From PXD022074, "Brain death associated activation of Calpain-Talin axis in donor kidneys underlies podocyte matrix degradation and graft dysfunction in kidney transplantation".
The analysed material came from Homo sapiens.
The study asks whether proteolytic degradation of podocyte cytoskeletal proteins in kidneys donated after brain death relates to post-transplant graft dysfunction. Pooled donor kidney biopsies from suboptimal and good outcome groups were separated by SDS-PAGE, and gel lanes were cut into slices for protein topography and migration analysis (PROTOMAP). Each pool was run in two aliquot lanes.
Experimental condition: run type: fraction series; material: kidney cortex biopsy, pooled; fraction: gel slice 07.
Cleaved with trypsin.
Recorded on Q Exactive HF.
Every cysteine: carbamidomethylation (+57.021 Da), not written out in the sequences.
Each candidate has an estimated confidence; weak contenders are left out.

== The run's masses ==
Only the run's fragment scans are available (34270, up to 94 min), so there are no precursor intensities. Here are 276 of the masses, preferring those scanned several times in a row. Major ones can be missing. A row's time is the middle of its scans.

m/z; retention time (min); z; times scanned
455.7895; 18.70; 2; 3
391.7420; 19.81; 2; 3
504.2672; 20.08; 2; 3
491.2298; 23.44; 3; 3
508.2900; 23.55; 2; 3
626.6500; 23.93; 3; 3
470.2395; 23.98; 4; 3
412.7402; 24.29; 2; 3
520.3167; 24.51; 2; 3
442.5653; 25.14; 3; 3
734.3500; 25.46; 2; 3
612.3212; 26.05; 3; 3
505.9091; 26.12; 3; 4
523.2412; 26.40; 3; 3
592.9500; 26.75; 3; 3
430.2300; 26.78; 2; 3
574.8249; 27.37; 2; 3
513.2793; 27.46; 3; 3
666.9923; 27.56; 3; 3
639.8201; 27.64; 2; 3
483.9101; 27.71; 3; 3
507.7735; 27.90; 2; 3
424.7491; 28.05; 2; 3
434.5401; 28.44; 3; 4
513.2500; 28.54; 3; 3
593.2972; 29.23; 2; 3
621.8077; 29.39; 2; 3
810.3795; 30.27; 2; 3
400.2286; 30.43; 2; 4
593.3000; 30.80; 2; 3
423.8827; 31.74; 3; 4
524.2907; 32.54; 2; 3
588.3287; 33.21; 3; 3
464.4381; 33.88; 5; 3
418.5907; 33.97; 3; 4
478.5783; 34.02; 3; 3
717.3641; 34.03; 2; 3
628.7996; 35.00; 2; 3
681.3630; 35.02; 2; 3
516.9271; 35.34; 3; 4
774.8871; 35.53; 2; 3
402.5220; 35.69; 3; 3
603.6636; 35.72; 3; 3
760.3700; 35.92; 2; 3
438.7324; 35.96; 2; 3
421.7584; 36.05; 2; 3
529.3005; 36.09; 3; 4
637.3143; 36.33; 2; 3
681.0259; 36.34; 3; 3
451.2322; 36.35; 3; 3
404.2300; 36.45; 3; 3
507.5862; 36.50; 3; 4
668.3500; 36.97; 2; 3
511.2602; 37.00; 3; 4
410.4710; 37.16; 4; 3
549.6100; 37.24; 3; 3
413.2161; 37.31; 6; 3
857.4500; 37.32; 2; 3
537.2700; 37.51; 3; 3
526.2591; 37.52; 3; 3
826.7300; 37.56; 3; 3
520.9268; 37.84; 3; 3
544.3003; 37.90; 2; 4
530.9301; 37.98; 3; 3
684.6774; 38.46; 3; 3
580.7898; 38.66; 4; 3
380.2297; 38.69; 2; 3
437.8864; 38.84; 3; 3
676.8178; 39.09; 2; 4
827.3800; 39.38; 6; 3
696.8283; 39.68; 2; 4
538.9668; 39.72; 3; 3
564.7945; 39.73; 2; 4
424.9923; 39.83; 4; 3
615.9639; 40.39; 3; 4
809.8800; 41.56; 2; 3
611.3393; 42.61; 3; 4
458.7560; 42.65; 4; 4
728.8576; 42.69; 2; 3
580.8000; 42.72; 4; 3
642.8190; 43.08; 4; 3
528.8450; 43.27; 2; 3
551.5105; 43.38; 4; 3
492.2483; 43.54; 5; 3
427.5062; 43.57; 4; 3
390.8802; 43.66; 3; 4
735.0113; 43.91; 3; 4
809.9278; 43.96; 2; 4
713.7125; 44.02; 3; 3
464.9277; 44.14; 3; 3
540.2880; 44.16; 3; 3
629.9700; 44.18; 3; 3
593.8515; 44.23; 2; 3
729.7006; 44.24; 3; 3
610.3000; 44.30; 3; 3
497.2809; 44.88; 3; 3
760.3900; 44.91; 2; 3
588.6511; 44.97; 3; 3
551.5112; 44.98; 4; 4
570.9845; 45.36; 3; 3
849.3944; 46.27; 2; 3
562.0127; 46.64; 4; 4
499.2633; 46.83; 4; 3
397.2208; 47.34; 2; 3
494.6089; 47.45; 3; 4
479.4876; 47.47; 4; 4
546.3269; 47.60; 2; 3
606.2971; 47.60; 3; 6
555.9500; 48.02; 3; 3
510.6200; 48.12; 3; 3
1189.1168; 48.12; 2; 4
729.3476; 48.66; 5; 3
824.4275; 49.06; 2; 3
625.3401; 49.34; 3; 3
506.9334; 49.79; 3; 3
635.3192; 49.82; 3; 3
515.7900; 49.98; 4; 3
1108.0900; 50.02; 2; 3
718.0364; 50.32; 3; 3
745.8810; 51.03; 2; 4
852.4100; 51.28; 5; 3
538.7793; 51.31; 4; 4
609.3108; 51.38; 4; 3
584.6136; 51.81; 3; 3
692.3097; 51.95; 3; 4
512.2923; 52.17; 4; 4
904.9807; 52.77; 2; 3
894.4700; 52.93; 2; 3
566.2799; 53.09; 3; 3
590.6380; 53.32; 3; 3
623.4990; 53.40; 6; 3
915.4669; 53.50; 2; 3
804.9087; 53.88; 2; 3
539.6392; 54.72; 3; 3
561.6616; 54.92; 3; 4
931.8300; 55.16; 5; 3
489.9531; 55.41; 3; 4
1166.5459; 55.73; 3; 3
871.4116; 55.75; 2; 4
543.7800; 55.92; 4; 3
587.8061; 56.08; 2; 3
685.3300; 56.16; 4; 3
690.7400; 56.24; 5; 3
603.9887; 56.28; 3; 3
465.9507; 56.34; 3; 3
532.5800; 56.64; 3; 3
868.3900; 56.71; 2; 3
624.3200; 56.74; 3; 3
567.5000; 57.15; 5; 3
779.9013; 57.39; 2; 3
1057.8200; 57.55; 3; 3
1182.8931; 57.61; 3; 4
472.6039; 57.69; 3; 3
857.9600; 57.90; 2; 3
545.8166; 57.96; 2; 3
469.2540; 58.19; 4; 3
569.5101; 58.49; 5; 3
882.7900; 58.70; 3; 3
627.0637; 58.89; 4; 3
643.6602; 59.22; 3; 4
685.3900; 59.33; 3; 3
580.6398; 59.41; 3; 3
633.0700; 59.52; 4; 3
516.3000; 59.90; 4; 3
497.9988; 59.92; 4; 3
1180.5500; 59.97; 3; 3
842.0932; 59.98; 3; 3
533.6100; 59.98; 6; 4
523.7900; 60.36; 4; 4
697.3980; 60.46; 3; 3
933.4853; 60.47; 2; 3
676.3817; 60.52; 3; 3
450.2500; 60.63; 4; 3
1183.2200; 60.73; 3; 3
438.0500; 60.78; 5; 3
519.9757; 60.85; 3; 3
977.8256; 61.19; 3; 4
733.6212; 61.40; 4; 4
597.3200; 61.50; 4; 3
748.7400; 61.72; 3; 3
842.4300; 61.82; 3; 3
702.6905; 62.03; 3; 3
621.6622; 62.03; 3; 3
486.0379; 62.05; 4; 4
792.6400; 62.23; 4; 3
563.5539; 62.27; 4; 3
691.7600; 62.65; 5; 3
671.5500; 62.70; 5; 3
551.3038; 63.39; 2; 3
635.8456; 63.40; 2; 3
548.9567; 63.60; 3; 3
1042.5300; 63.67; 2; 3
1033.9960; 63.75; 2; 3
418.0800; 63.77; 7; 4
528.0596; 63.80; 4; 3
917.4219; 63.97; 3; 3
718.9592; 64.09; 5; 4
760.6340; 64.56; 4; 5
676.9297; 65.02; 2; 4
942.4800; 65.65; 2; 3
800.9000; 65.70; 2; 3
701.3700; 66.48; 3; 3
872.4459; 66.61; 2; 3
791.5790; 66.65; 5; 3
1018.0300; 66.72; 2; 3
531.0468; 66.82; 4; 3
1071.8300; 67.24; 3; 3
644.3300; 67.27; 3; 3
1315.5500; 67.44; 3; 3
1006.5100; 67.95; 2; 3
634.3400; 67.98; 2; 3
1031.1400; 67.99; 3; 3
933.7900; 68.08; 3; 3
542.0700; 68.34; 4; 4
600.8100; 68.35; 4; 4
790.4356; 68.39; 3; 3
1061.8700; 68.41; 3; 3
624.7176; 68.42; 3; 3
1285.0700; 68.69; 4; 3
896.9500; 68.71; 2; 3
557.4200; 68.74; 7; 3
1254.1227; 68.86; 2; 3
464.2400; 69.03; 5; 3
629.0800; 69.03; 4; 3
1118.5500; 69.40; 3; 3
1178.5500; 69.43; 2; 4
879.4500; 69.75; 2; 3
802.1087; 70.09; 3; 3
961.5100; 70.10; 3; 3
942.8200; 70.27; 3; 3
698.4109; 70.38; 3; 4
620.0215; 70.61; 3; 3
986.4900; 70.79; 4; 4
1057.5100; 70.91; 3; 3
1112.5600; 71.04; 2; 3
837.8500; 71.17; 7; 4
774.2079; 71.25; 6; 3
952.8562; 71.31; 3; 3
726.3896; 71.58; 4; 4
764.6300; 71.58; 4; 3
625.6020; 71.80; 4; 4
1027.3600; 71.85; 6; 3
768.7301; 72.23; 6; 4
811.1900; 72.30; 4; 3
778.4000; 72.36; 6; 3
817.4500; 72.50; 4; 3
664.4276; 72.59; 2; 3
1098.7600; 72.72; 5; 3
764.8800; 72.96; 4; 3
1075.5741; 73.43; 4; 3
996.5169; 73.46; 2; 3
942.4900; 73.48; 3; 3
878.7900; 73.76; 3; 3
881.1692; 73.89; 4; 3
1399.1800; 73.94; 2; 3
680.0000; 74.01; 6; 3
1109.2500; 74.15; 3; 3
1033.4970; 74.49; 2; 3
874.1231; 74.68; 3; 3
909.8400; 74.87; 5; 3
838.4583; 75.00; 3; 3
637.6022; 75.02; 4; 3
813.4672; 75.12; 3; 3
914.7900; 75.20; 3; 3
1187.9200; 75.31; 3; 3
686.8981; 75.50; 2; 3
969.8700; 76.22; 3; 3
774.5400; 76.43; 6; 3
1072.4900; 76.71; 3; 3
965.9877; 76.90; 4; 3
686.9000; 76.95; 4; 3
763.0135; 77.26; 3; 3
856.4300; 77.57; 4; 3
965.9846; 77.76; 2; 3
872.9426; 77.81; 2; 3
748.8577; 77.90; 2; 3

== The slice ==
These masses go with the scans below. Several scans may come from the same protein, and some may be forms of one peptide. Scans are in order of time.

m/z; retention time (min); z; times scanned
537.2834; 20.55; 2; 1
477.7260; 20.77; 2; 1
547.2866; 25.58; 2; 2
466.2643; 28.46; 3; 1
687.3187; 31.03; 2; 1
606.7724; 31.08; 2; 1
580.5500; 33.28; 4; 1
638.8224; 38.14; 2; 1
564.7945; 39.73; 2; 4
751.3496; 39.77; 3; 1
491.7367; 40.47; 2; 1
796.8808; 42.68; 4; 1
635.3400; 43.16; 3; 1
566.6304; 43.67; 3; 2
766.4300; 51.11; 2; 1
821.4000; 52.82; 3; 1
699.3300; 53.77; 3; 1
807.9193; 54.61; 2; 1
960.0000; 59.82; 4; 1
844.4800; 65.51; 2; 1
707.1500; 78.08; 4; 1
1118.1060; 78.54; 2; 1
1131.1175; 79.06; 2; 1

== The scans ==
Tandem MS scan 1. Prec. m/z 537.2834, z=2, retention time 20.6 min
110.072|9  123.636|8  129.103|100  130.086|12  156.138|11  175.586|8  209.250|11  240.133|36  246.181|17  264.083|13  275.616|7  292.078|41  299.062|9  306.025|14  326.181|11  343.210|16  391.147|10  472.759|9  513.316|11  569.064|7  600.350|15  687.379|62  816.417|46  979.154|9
Best candidate: EKESSAVPAR, secure, 99%
From: GRIP1-associated protein 1 (GRIPAP1, Q4V328)
Marked peaks: 687.38 y7+; 816.42 y8+; 240.13 b2-H2O+; 343.21 y3+; 600.35 y6+; 326.18 y3-NH3+; 513.32 y5+; 472.76 y9++

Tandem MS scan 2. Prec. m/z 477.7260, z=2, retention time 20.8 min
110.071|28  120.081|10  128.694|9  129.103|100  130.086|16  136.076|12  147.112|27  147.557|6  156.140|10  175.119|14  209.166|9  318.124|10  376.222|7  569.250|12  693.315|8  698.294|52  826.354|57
Best candidate: KQESFCR, secure, 99%
From: GRIP1-associated protein 1 (GRIPAP1, Q4V328)
Marked peaks: 826.35 y6+; 698.29 y5+; 175.12 y1+; 569.25 y4+; 120.08 imm. F; 318.12 y2-NH3+

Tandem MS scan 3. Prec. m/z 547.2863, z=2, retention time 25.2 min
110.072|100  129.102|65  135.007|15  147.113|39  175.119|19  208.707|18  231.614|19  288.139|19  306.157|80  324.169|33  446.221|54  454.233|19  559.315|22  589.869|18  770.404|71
Best candidate: SVHPNLPSDK, secure, 99%
From: Sorbin and SH3 domain-containing protein 1 (SORBS1, Q9BX66)
Marked peaks: 110.07 imm. H; 306.16 b3-H2O+; 770.40 y7+; 129.10 y1-H2O+; 446.22 y4+; 147.11 y1+; 324.17 b3+; 559.32 y5+; 454.23 y8++

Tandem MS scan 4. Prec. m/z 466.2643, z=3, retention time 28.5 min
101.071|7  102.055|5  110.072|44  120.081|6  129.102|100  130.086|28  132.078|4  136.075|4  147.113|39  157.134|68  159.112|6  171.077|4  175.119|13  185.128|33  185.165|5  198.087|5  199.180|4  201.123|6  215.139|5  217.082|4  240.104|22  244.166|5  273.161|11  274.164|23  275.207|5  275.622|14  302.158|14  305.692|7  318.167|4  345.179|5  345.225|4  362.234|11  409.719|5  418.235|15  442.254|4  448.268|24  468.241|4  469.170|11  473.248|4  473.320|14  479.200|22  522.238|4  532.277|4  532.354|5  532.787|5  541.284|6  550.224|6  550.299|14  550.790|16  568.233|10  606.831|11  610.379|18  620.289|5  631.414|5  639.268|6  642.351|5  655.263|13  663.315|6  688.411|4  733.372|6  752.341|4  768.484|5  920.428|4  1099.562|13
Best candidate: LAISEDHVASVKK, secure, 99%
From: Echinoderm microtubule-associated protein-like 4 (EML4, Q9HC35)
Marked peaks: 129.10 y1-H2O+; 157.13 a2+; 110.07 imm. H; 147.11 y1+; 185.13 b2+; 130.09 y1-NH3+; 550.30 y10++; 1099.56 y10+; 606.83 y11++; 469.17 internal SEDH; 541.28 y10-H2O++; 532.35 y5+; 275.21 y2+; 642.35 y12++; 102.06 imm. E; 768.48 y7+; 631.41 y6+; 442.25 y8++

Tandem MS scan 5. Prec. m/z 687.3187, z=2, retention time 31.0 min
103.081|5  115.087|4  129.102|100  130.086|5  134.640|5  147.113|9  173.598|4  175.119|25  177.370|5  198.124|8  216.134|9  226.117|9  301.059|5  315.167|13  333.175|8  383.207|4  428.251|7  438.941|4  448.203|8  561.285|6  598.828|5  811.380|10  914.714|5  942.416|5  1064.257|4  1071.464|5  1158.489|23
Best candidate: SKSEMSYIDGEK, secure, 99%
From: Sorbin and SH3 domain-containing protein 1 (SORBS1, Q9BX66)
Marked peaks: 129.10 y1-H2O+; 1158.49 y10+; 315.17 y3-H2O+; 811.38 y7+; 216.13 b2+; 147.11 y1+; 333.18 y3+; 198.12 b2-H2O+; 448.20 y4+; 561.29 y5+; 942.42 y8+; 1071.46 y9+; 130.09 y1-NH3+

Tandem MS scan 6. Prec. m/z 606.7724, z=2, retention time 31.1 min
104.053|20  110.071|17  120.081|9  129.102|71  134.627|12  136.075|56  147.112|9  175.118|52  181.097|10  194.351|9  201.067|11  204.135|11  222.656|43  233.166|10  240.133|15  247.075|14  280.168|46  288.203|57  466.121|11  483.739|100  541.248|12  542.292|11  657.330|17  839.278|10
Best candidate: no peptide assigned

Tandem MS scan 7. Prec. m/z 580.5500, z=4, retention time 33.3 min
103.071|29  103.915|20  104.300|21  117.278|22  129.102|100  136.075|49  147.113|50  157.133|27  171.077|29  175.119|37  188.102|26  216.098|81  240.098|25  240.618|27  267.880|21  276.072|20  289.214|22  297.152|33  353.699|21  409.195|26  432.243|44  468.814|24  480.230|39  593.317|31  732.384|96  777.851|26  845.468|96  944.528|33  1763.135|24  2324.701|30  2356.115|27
Best candidate: no confident match

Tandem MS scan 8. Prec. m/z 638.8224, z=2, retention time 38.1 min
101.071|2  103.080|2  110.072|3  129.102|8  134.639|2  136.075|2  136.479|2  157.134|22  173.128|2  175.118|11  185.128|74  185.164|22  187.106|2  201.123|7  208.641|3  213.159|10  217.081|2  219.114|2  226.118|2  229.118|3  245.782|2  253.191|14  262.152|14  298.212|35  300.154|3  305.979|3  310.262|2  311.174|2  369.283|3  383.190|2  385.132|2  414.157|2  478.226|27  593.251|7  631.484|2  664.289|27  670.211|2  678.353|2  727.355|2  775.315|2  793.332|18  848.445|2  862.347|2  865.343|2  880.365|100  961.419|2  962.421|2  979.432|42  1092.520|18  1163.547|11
Best candidate: IALVSEADSESR, secure, 99%
From: Mechanosensitive cation channel TMEM63A (TMEM63A, O94886)
Marked peaks: 880.37 y8+; 185.13 b2+; 979.43 y9+; 298.21 b3+; 478.23 y4+; 664.29 y6+; 157.13 a2+; 185.16 internal LV-CO; 793.33 y7+; 1092.52 y10+; 262.15 y2+; 175.12 y1+; 1163.55 y11+; 213.16 internal LV; 593.25 y5+; 217.08 internal SE; 862.35 y8-H2O+; 775.32 y7-H2O+; 961.42 y9-H2O+; 187.11 internal VS

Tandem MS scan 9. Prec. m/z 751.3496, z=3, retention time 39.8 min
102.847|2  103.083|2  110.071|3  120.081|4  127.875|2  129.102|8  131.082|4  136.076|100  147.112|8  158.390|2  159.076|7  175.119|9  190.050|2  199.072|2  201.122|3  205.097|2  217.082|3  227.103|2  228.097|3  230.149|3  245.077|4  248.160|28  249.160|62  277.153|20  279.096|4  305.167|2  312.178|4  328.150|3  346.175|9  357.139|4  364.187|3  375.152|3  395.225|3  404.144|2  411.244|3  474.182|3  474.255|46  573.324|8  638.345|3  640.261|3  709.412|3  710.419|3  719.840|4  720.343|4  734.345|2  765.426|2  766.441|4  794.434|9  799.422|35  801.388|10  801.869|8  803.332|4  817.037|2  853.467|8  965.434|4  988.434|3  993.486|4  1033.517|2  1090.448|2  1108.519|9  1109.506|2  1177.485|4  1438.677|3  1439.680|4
Best candidate: YLSASEYGSSVDGHPEVPETK, secure, 99%
From: Actin filament-associated protein 1-like 2 (AFAP1L2, Q8N4X5)
Marked peaks: 136.08 imm. Y; 249.16 a2+; 474.26 y4+; 799.42 y7+; 248.16 y2+; 277.15 b2+; 801.39 y15++; 346.18 b3-H2O+; 1108.52 y10+; 129.10 y1-H2O+; 573.32 y5+; 147.11 y1+; 159.08 internal SA; 993.49 y9+; 131.08 internal SA-CO; 720.34 y14++ M+1; 1439.68 y14+ M+1; 719.84 y14++; 328.15 internal PET; 230.15 y2-H2O+; 110.07 imm. H; 988.43 y19++; 364.19 b3+; 217.08 internal SE; 201.12 internal LS; 375.15 internal SASE; 1438.68 y14+; 199.07 internal SE-H2O; 227.10 internal PE

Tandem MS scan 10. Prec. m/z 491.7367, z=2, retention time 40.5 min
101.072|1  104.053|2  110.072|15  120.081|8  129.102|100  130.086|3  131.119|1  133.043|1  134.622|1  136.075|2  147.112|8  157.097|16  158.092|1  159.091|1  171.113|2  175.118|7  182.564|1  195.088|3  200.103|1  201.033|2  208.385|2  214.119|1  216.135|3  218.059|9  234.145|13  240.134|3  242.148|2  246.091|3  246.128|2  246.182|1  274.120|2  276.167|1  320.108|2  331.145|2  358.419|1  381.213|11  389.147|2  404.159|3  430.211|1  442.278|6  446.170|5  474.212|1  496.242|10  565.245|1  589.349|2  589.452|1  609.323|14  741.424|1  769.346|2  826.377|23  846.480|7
Best candidate: GVGCLDFSK, secure, 99%
From: Echinoderm microtubule-associated protein-like 4 (EML4, Q9HC35)
Marked peaks: 129.10 a2+; 826.38 y7+; 157.10 b2+; 609.32 y5+; 234.15 y2+; 381.21 y3+; 496.24 y4+; 218.06 internal GC; 147.11 y1+; 120.08 imm. F; 446.17 internal GCLD; 216.14 y2-H2O+; 130.09 y1-NH3+; 389.15 internal CLD; 274.12 internal CL; 246.13 internal CL-CO; 331.15 internal GCL; 133.04 imm. C(cam); 430.21 internal VGCL; 214.12 b3+

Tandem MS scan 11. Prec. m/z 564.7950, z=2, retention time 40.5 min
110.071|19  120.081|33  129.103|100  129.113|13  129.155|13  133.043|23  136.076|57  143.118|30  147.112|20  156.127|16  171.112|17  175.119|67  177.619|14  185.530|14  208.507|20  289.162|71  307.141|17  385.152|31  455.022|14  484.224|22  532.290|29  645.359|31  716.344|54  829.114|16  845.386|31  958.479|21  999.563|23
Best candidate: [Gln->pyro-Glu]-QLCVIKDNR, probable, 90%
From: Actin filament-associated protein 1-like 2 (AFAP1L2, Q8N4X5)
Marked peaks: 289.16 y2+; 175.12 y1+; 645.36 y5+; 385.15 b3+; 532.29 y4+; 133.04 imm. C(cam); 484.22 b4+; 129.11 imm. R

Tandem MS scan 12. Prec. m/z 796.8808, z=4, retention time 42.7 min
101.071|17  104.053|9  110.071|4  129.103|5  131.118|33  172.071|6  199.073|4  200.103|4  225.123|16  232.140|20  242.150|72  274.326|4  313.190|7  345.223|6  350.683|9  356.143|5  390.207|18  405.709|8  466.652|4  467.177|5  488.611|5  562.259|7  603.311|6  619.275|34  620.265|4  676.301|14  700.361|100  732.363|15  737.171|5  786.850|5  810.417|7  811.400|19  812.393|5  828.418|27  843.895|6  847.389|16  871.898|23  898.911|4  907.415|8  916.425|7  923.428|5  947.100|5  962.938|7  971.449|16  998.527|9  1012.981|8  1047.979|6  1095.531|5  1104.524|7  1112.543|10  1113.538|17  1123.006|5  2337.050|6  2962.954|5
Best candidate: IQLGKDNQHQGSYSEGAQMNGIQPEEIGR, probable, 90%
From: General vesicular transport factor p115 (USO1, O60763)
Marked peaks: 700.36 y6+; 242.15 b2+; 828.42 y7+; 871.90 b16++; 232.14 y2+; 811.40 y7-NH3+; 101.07 imm. Q; 971.45 b18++; 225.12 b2-NH3+; 998.53 y9+; 350.68 y6++; 104.05 imm. M; 405.71 y7-H2O++; 907.42 b17++; 962.94 b18-NH3++; 810.42 y7-H2O+; 172.07 internal NG; 603.31 y5+; 345.22 y3+; 1095.53 y10-NH3+; 356.14 internal PEE; 467.18 internal SYSE; 898.91 b17-NH3++; 200.10 internal AQ; 110.07 imm. H

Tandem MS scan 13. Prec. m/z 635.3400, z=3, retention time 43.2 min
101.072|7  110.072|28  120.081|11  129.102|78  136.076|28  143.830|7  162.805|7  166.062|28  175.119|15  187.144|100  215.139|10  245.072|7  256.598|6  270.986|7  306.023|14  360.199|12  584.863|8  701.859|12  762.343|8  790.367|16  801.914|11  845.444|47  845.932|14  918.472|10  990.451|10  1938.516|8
Best candidate: TISSLKQEVKDTVDGQR, probable, 90%
From: GRIP1-associated protein 1 (GRIPAP1, Q4V328)
Marked peaks: 187.14 a2+; 845.44 y15++; 790.37 y7+; 175.12 y1+; 701.86 y12++; 360.20 y3+; 801.91 y14++; 918.47 y8+; 215.14 b2+; 101.07 imm. Q

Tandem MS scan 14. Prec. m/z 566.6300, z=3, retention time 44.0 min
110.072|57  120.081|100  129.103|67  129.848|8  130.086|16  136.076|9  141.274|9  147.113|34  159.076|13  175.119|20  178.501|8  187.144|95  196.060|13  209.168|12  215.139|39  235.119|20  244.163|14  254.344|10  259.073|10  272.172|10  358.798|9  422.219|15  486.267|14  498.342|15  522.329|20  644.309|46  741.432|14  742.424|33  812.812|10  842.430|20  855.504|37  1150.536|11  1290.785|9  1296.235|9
Best candidate: TLVPHYCELVGANPK, probable, 85%
From: N-terminal kinase-like protein (SCYL1, Q96KG9)
Marked peaks: 187.14 a2+; 129.10 y1-H2O+; 110.07 imm. H; 644.31 y11++; 215.14 b2+; 147.11 y1+; 235.12 internal PH; 130.09 y1-NH3+; 244.16 y2+; 486.27 y5+; 1150.54 y10+; 136.08 imm. Y

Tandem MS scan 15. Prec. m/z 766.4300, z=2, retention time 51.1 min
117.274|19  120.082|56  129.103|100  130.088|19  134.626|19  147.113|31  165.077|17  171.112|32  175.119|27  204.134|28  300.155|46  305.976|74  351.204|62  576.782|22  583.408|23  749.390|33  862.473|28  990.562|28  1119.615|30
Best candidate: VAELEKINAEFLR, secure, 99%
From: Rab GTPase-binding effector protein 1 (RABEP1, Q15276)
Marked peaks: 120.08 imm. F; 300.16 b3+; 749.39 y6+; 171.11 b2+; 1119.62 y9+; 990.56 y8+; 862.47 y7+; 175.12 y1+

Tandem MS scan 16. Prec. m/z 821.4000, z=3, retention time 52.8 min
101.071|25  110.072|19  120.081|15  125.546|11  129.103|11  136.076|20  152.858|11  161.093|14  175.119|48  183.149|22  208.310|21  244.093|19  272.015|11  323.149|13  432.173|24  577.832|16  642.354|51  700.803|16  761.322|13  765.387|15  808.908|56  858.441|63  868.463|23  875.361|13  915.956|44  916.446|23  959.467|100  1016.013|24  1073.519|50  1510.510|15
Best candidate: STQDLSDVSMDEVGIPLRNTER, probable, 90%
From: Sorbin and SH3 domain-containing protein 1 (SORBS1, Q9BX66)
Marked peaks: 959.47 y17++; 858.44 y15++; 808.91 y14++; 642.35 y11++; 1073.52 y19++; 175.12 y1+; 915.96 y16++; 101.07 imm. Q; 432.17 b4+; 1016.01 y18++; 868.46 y7-NH3+; 244.09 internal QD; 577.83 y10++; 765.39 y13++; 161.09 a2+

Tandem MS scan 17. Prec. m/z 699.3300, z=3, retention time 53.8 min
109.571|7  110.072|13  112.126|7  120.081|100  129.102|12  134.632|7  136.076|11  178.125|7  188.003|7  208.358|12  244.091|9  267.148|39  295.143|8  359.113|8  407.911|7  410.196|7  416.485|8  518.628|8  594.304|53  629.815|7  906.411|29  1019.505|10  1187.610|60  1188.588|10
Best candidate: FFGQDGDAAPALSHYALCR, probable, 90%
From: Non-lysosomal glucosylceramidase (GBA2, Q9HCG7)
Marked peaks: 120.08 imm. F; 1187.61 y10+; 594.30 y10++; 267.15 a2+; 906.41 y7+; 110.07 imm. H; 136.08 imm. Y; 1019.51 y8+; 244.09 internal QD; 295.14 b2+; 629.82 y11++; 410.20 y6++

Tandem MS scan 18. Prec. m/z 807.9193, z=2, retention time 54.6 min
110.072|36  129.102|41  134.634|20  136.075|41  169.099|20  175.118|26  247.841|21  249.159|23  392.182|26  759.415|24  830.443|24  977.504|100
Best candidate: YLDFVFAVKNENR, probable, 90%
From: Lysosome-associated membrane glycoprotein 2 (LAMP2, P13473)
Marked peaks: 977.50 y8+; 136.08 imm. Y; 175.12 y1+; 392.18 b3+; 830.44 y7+; 759.42 y6+; 249.16 a2+

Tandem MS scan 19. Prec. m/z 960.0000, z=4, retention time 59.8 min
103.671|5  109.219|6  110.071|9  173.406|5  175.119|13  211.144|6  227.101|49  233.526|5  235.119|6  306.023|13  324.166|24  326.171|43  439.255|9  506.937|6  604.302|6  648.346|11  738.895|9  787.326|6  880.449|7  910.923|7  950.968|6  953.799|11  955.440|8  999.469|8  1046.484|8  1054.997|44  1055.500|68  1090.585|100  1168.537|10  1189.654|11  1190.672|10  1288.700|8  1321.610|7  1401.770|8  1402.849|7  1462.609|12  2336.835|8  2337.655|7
Best candidate: SVHPNLPSDKSQDATSSSAAQPEVIVVPLYLVNTDR at M+2, probable, 85%
From: Sorbin and SH3 domain-containing protein 1 (SORBS1, Q9BX66)
Marked peaks: 1090.59 y9+; 1055.50 b21++ M+1; 227.10 internal PE; 1055.00 b21++; 326.17 internal PEV; 324.17 b3+; 175.12 y1+; 1189.65 y10+; 648.35 b6+; 110.07 imm. H; 439.26 internal PEVI; 955.44 b19++; 1046.48 b21-NH3++; 880.45 y7+; 910.92 b18-H2O++; 604.30 y5+; 235.12 internal HP; 211.14 internal LP

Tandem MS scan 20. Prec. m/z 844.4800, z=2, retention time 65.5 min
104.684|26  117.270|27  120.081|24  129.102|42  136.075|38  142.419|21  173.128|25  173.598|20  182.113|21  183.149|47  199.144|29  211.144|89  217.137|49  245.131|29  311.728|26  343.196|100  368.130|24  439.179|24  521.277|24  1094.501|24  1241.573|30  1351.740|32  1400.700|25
Best candidate: MIYLQVQKLDIPLN, uncertain, 60%
From: Solute carrier family 22 member 2 (SLC22A2, O15244), if the peptide is right
Marked peaks: 343.20 y3+; 217.14 a2+; 136.08 imm. Y; 245.13 b2+; 521.28 b4+

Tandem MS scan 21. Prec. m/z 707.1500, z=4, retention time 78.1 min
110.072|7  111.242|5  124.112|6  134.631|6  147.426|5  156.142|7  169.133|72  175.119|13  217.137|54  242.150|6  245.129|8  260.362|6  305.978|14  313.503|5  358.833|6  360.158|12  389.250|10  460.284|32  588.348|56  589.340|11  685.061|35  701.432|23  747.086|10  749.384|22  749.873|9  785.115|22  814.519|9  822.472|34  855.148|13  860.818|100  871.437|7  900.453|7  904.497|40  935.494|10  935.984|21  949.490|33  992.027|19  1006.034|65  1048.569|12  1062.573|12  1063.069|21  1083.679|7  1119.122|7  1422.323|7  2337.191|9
Best candidate: LMDLLADSREVIRNDGVLLLQALTR at M+1, secure, 99%
From: General vesicular transport factor p115 (USO1, O60763)
Marked peaks: 860.82 y23+++; 1006.03 b18++; 588.35 y5+; 217.14 a2+; 904.50 y24+++; 685.06 y18+++; 822.47 y22+++; 949.49 b17++; 460.28 y4+; 701.43 y6+; 1063.07 b19++ M+1; 175.12 y1+; 360.16 b3+; 1062.57 b19++; 747.09 y20+++; 389.25 y3+; 814.52 y7+; 245.13 b2+; 871.44 b15++; 1083.68 y10+; 1119.12 b20++; 242.15 internal LQ

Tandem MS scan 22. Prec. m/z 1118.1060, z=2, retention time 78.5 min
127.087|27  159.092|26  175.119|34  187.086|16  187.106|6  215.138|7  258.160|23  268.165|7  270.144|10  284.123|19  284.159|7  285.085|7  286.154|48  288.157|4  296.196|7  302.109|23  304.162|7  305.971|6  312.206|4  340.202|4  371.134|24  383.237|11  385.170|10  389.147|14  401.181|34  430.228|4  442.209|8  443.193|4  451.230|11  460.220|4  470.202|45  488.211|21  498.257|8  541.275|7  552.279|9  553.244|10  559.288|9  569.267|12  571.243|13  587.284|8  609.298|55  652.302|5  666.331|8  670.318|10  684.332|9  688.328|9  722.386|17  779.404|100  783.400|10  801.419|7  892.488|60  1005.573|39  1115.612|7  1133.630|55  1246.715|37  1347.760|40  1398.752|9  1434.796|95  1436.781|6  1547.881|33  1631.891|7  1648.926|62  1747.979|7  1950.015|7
Best candidate: VWDSVTLSTLQIIGLGTFER, secure, 99%
From: Echinoderm microtubule-associated protein-like 4 (EML4, Q9HC35)
Marked peaks: 779.40 y7+; 1434.80 y13+; 1648.93 y15+; 892.49 y8+; 1133.63 y10+; 609.30 y5+; 286.15 b2+; 470.20 b4-H2O+; 1347.76 y12+; 1005.57 y9+; 1246.72 y11+; 175.12 y1+; 401.18 b3+; 1547.88 y14+; 159.09 imm. W; 371.13 internal WDS-H2O; 258.16 a2+; 488.21 b4+; 722.39 y6+; 389.15 internal WDS; 569.27 b5-H2O+; 451.23 y3+; 670.32 b6-H2O+; 783.40 b7-H2O+; 270.14 internal SVT-H2O; 552.28 y4+; 559.29 a5+; 688.33 b6+; 587.28 b5+; 1631.89 y15-NH3+; 801.42 b7+; 1115.61 y10-H2O+; 1747.98 y16+; 304.16 y2+; 215.14 internal TL; 187.11 internal SV; 460.22 a4+; 430.23 internal STLQ; 288.16 internal SVT

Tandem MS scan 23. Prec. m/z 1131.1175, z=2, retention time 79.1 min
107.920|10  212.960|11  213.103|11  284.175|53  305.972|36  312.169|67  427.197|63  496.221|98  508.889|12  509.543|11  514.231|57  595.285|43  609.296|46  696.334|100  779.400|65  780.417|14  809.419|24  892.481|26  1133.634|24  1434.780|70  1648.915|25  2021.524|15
Best candidate: [Delta:H(2)C(2)]-VWDSVTLSTLQIIGLGTFER, uncertain, 40%
From: Echinoderm microtubule-associated protein-like 4 (EML4, Q9HC35), if the peptide is right
Marked peaks: 696.33 b6-H2O+; 496.22 b4-H2O+; 1434.78 y13+; 312.17 b2+; 779.40 y7+; 427.20 b3+; 514.23 b4+; 284.18 a2+; 609.30 y5+; 595.29 b5-H2O+; 892.48 y8+; 1648.92 y15+; 1133.63 y10+; 809.42 b7-H2O+

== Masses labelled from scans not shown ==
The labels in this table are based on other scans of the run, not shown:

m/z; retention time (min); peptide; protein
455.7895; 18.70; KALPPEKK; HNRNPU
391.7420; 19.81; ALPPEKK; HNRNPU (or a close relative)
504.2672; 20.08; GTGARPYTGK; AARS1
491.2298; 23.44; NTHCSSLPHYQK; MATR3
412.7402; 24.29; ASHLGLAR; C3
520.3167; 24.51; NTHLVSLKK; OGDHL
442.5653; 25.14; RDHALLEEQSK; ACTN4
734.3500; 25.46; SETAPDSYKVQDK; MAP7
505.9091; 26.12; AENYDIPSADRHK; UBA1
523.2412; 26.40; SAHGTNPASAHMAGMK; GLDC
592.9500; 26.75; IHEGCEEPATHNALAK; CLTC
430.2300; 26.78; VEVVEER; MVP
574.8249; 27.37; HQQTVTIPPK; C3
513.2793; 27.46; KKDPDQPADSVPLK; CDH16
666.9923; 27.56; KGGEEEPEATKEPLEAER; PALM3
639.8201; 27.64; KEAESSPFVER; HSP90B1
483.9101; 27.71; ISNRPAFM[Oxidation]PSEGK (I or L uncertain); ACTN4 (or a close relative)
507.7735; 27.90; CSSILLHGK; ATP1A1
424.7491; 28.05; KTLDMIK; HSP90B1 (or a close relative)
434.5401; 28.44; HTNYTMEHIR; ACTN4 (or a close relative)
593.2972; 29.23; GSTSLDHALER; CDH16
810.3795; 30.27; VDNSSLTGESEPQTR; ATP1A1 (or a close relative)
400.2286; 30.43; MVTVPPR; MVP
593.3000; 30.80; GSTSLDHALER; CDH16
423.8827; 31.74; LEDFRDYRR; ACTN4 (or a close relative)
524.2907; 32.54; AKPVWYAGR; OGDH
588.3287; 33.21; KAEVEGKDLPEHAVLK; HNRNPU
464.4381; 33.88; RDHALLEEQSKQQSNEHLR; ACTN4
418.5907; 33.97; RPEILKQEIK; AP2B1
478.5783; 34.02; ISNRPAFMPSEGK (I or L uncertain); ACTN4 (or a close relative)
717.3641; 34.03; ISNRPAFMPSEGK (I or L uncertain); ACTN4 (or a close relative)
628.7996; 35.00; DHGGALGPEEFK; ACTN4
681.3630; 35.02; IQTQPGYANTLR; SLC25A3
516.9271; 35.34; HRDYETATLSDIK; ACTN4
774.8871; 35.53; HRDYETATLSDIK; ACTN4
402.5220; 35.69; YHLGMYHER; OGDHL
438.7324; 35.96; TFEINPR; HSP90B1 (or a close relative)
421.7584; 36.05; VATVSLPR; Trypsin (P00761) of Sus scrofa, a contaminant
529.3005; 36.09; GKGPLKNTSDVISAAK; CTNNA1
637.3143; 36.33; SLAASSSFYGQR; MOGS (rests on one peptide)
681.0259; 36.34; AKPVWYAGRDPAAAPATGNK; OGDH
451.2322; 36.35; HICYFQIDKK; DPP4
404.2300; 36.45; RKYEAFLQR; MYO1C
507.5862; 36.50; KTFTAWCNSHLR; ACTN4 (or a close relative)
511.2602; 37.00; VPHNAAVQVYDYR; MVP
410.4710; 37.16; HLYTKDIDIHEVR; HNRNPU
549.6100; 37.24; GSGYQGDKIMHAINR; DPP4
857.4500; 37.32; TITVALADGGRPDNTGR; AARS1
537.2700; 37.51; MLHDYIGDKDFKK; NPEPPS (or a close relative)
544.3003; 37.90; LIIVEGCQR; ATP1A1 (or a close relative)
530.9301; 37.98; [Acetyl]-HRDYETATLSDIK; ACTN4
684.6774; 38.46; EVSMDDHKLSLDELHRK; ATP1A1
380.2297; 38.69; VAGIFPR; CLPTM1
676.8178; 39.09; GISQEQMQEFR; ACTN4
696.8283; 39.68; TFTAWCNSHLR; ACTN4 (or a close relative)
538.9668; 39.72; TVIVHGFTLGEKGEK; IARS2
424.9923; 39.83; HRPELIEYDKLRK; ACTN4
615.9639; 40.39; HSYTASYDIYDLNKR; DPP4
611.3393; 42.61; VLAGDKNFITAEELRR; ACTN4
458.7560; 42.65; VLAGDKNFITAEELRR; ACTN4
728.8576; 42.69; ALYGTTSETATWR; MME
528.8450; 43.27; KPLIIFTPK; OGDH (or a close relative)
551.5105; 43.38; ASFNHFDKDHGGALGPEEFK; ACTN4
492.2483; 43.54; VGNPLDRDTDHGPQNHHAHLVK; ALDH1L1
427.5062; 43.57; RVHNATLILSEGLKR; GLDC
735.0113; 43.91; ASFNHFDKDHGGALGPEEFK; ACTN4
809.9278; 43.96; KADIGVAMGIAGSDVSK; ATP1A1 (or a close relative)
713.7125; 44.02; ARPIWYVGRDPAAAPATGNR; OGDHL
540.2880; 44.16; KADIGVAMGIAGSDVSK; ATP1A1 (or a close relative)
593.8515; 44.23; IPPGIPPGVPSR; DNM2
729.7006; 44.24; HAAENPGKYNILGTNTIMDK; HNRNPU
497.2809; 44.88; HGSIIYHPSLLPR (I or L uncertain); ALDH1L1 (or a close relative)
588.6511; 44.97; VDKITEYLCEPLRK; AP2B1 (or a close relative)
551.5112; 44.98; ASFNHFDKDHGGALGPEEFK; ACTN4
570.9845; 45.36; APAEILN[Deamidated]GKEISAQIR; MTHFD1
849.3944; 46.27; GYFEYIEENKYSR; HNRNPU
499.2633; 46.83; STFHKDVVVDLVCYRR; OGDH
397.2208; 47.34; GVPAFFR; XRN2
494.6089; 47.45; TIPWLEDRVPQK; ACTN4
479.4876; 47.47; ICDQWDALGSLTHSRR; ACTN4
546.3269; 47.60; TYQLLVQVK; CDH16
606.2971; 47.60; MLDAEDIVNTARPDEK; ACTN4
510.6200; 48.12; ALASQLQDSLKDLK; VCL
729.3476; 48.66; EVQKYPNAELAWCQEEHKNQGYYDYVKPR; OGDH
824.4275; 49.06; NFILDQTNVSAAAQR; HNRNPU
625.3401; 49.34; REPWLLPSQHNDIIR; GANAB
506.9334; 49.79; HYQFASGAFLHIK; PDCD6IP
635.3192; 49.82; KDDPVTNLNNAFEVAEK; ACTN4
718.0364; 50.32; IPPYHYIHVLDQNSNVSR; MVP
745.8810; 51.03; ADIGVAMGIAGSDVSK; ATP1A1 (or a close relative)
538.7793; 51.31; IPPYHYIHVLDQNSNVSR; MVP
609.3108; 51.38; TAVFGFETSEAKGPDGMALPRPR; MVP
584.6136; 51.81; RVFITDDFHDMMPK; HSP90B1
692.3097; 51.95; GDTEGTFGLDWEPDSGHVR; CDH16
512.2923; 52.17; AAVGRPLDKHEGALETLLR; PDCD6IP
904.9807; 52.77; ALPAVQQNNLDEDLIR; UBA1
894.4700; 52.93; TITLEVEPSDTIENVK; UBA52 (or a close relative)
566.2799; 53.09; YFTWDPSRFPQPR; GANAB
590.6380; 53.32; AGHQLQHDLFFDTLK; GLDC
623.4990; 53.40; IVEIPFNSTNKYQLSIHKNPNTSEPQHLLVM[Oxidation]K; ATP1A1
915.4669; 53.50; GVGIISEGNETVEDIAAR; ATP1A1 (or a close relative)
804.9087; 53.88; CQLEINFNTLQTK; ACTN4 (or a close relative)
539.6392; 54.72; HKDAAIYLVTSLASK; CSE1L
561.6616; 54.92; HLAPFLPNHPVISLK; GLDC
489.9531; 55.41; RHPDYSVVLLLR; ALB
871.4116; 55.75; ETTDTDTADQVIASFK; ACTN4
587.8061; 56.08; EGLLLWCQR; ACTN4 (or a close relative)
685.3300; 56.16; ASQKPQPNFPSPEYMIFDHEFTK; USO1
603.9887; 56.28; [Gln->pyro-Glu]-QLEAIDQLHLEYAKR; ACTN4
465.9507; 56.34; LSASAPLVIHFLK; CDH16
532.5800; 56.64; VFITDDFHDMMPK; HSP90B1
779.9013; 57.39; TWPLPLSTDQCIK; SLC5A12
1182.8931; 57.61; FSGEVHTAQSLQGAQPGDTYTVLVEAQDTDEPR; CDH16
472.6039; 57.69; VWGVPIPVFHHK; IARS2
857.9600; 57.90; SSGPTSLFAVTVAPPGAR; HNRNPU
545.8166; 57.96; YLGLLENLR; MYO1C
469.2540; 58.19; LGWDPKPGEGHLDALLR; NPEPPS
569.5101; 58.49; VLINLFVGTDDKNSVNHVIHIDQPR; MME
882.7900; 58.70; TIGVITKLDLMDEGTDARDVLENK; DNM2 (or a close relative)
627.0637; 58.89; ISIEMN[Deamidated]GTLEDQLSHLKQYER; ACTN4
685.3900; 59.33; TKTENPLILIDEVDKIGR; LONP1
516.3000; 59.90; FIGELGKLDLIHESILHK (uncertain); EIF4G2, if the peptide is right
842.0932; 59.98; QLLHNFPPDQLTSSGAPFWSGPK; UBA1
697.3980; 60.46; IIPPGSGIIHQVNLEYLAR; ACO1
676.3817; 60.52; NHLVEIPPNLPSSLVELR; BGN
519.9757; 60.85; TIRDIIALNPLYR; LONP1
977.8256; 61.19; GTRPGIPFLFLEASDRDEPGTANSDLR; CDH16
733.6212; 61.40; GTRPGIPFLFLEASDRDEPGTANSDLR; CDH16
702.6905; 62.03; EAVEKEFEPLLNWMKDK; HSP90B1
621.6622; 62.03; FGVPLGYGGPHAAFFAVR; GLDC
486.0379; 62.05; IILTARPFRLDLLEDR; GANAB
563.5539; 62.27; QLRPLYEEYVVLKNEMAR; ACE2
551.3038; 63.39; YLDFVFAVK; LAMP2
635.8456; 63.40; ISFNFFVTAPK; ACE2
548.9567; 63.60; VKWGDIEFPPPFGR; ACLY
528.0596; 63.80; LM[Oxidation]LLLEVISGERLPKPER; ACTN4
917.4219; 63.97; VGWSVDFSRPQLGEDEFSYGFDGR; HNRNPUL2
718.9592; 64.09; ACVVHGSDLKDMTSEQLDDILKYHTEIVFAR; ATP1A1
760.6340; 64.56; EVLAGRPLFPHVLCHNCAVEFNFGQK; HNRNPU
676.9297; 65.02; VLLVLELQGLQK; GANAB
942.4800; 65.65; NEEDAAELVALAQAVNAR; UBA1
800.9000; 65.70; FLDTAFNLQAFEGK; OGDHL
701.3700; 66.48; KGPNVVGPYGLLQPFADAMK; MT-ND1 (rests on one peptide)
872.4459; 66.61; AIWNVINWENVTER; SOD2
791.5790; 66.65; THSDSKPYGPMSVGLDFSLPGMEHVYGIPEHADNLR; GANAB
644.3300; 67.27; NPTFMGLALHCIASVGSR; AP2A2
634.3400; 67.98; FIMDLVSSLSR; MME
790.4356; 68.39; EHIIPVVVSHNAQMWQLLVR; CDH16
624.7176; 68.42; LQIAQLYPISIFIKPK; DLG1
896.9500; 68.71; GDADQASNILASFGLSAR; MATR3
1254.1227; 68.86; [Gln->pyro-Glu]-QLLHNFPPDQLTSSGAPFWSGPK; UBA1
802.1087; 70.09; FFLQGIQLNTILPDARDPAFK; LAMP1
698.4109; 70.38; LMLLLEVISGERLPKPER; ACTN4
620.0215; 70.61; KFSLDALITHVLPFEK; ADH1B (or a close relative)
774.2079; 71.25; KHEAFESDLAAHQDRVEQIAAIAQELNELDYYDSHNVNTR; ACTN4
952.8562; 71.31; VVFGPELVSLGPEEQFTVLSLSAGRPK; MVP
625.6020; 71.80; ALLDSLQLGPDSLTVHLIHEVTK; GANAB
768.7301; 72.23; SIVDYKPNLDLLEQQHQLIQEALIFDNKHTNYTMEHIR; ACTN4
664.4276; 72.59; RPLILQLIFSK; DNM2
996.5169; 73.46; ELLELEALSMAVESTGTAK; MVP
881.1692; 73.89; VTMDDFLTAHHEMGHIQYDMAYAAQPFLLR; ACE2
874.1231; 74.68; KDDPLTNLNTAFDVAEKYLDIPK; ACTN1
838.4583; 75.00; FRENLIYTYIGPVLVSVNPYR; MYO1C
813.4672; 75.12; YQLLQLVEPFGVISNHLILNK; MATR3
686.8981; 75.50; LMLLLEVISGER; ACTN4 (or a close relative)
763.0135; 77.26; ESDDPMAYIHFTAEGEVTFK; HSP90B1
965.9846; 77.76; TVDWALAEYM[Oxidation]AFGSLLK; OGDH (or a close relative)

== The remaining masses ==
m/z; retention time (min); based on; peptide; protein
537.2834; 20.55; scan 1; EKESSAVPAR; GRIPAP1
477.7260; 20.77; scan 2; KQESFCR; GRIPAP1
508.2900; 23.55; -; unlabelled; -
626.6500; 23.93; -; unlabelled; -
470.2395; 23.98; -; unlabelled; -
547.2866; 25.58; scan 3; SVHPNLPSDK; SORBS1
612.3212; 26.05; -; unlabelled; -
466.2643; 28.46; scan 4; LAISEDHVASVKK; EML4
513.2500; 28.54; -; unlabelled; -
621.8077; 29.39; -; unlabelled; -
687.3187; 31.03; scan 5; SKSEMSYIDGEK; SORBS1
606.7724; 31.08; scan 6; unlabelled; -
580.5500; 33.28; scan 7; unlabelled; -
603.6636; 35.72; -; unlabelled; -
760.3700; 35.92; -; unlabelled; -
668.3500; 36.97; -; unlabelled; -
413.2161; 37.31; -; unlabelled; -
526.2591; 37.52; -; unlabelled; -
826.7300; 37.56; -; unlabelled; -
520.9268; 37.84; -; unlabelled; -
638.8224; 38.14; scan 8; IALVSEADSESR; TMEM63A
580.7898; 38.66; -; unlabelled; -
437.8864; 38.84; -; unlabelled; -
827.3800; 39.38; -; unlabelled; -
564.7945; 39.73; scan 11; [Gln->pyro-Glu]-QLCVIKDNR; AFAP1L2
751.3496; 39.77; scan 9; YLSASEYGSSVDGHPEVPETK; AFAP1L2
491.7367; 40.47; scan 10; GVGCLDFSK; EML4
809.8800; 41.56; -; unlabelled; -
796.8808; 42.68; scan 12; IQLGKDNQHQGSYSEGAQMNGIQPEEIGR; USO1
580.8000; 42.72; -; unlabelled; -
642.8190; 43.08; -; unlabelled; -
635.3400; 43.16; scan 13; TISSLKQEVKDTVDGQR; GRIPAP1
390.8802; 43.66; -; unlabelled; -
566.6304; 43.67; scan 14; TLVPHYCELVGANPK; SCYL1
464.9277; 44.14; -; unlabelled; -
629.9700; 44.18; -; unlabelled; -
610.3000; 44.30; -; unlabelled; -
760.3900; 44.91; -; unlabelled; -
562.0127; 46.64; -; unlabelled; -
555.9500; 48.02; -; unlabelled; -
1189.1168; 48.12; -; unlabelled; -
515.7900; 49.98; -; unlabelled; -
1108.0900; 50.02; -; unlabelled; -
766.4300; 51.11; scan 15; VAELEKINAEFLR; RABEP1
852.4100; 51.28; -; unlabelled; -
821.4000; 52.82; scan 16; STQDLSDVSMDEVGIPLRNTER; SORBS1
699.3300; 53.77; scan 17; FFGQDGDAAPALSHYALCR; GBA2
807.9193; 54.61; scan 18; YLDFVFAVKNENR; LAMP2
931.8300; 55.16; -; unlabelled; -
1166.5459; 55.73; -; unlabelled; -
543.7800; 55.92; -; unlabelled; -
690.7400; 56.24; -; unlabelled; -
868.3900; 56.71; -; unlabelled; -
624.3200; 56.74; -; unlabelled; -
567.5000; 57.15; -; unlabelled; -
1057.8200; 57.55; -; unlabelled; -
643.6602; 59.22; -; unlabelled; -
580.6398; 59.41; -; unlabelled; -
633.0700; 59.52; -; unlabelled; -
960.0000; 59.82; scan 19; SVHPNLPSDKSQDATSSSAAQPEVIVVPLYLVNTDR at M+2; SORBS1
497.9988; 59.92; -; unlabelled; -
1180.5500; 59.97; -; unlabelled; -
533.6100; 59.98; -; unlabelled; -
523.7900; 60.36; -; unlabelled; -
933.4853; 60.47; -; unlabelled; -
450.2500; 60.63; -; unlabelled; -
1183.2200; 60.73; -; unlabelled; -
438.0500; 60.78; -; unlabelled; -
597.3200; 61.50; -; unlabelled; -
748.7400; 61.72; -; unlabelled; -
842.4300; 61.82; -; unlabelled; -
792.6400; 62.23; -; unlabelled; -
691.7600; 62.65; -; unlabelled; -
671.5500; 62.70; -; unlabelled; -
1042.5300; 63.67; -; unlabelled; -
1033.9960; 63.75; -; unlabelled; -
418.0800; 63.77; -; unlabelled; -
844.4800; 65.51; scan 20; MIYLQVQKLDIPLN (uncertain); SLC22A2, if the peptide is right
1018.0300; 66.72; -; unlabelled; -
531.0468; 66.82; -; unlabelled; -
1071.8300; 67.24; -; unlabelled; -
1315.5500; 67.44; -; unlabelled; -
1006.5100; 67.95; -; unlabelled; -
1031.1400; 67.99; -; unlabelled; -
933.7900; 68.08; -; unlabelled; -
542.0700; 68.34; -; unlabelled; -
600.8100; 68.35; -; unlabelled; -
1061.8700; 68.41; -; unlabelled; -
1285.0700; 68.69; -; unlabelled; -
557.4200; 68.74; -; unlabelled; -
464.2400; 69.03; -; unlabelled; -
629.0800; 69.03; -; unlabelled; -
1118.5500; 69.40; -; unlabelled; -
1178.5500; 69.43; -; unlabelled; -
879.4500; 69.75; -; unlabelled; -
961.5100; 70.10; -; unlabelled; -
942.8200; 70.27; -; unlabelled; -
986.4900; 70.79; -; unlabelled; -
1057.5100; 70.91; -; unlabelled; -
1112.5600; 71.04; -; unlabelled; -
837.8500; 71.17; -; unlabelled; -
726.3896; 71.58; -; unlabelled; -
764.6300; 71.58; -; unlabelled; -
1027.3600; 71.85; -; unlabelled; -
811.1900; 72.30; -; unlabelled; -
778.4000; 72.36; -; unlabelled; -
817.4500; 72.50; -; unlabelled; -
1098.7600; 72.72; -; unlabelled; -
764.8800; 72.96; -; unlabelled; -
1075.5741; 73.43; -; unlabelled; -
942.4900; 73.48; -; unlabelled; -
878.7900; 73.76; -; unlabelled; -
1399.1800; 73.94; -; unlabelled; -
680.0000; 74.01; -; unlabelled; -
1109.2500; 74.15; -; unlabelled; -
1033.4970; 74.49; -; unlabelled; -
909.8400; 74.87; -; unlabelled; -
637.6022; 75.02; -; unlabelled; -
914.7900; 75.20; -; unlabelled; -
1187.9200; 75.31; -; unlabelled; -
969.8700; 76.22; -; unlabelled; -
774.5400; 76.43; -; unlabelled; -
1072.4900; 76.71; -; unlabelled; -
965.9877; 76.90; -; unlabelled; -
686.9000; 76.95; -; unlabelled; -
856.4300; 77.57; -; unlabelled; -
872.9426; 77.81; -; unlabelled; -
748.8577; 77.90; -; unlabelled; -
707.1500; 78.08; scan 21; LMDLLADSREVIRNDGVLLLQALTR at M+1; USO1
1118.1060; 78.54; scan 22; VWDSVTLSTLQIIGLGTFER; EML4
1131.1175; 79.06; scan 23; [Delta:H(2)C(2)]-VWDSVTLSTLQIIGLGTFER (only a guess); EML4, if the peptide is right

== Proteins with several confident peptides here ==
- Scans 1, 2 and 13: 3 peptides of GRIP1-associated protein 1 (GRIPAP1, Q4V328). These scans cover residues 238-244, 585-601 and 678-687 of its 841 residues.
- Scans 3, 5, 16 and 19: 4 peptides of Sorbin and SH3 domain-containing protein 1 (SORBS1, Q9BX66). These scans cover residues 136-171, 369-390 and 479-490 of its 1292 residues.
- Scans 4, 10 and 22: 3 peptides of Echinoderm microtubule-associated protein-like 4 (EML4, Q9HC35). These scans cover residues 52-64 and 345-373 of its 981 residues. Scan 23 may belong here too.
- Scans 9 and 11: 2 peptides of Actin filament-associated protein 1-like 2 (AFAP1L2, Q8N4X5). These scans cover residues 194-202 and 301-321 of its 818 residues.
- Scans 12 and 21: 2 peptides of General vesicular transport factor p115 (USO1, O60763). These scans cover residues 171-195 and 706-734 of its 962 residues.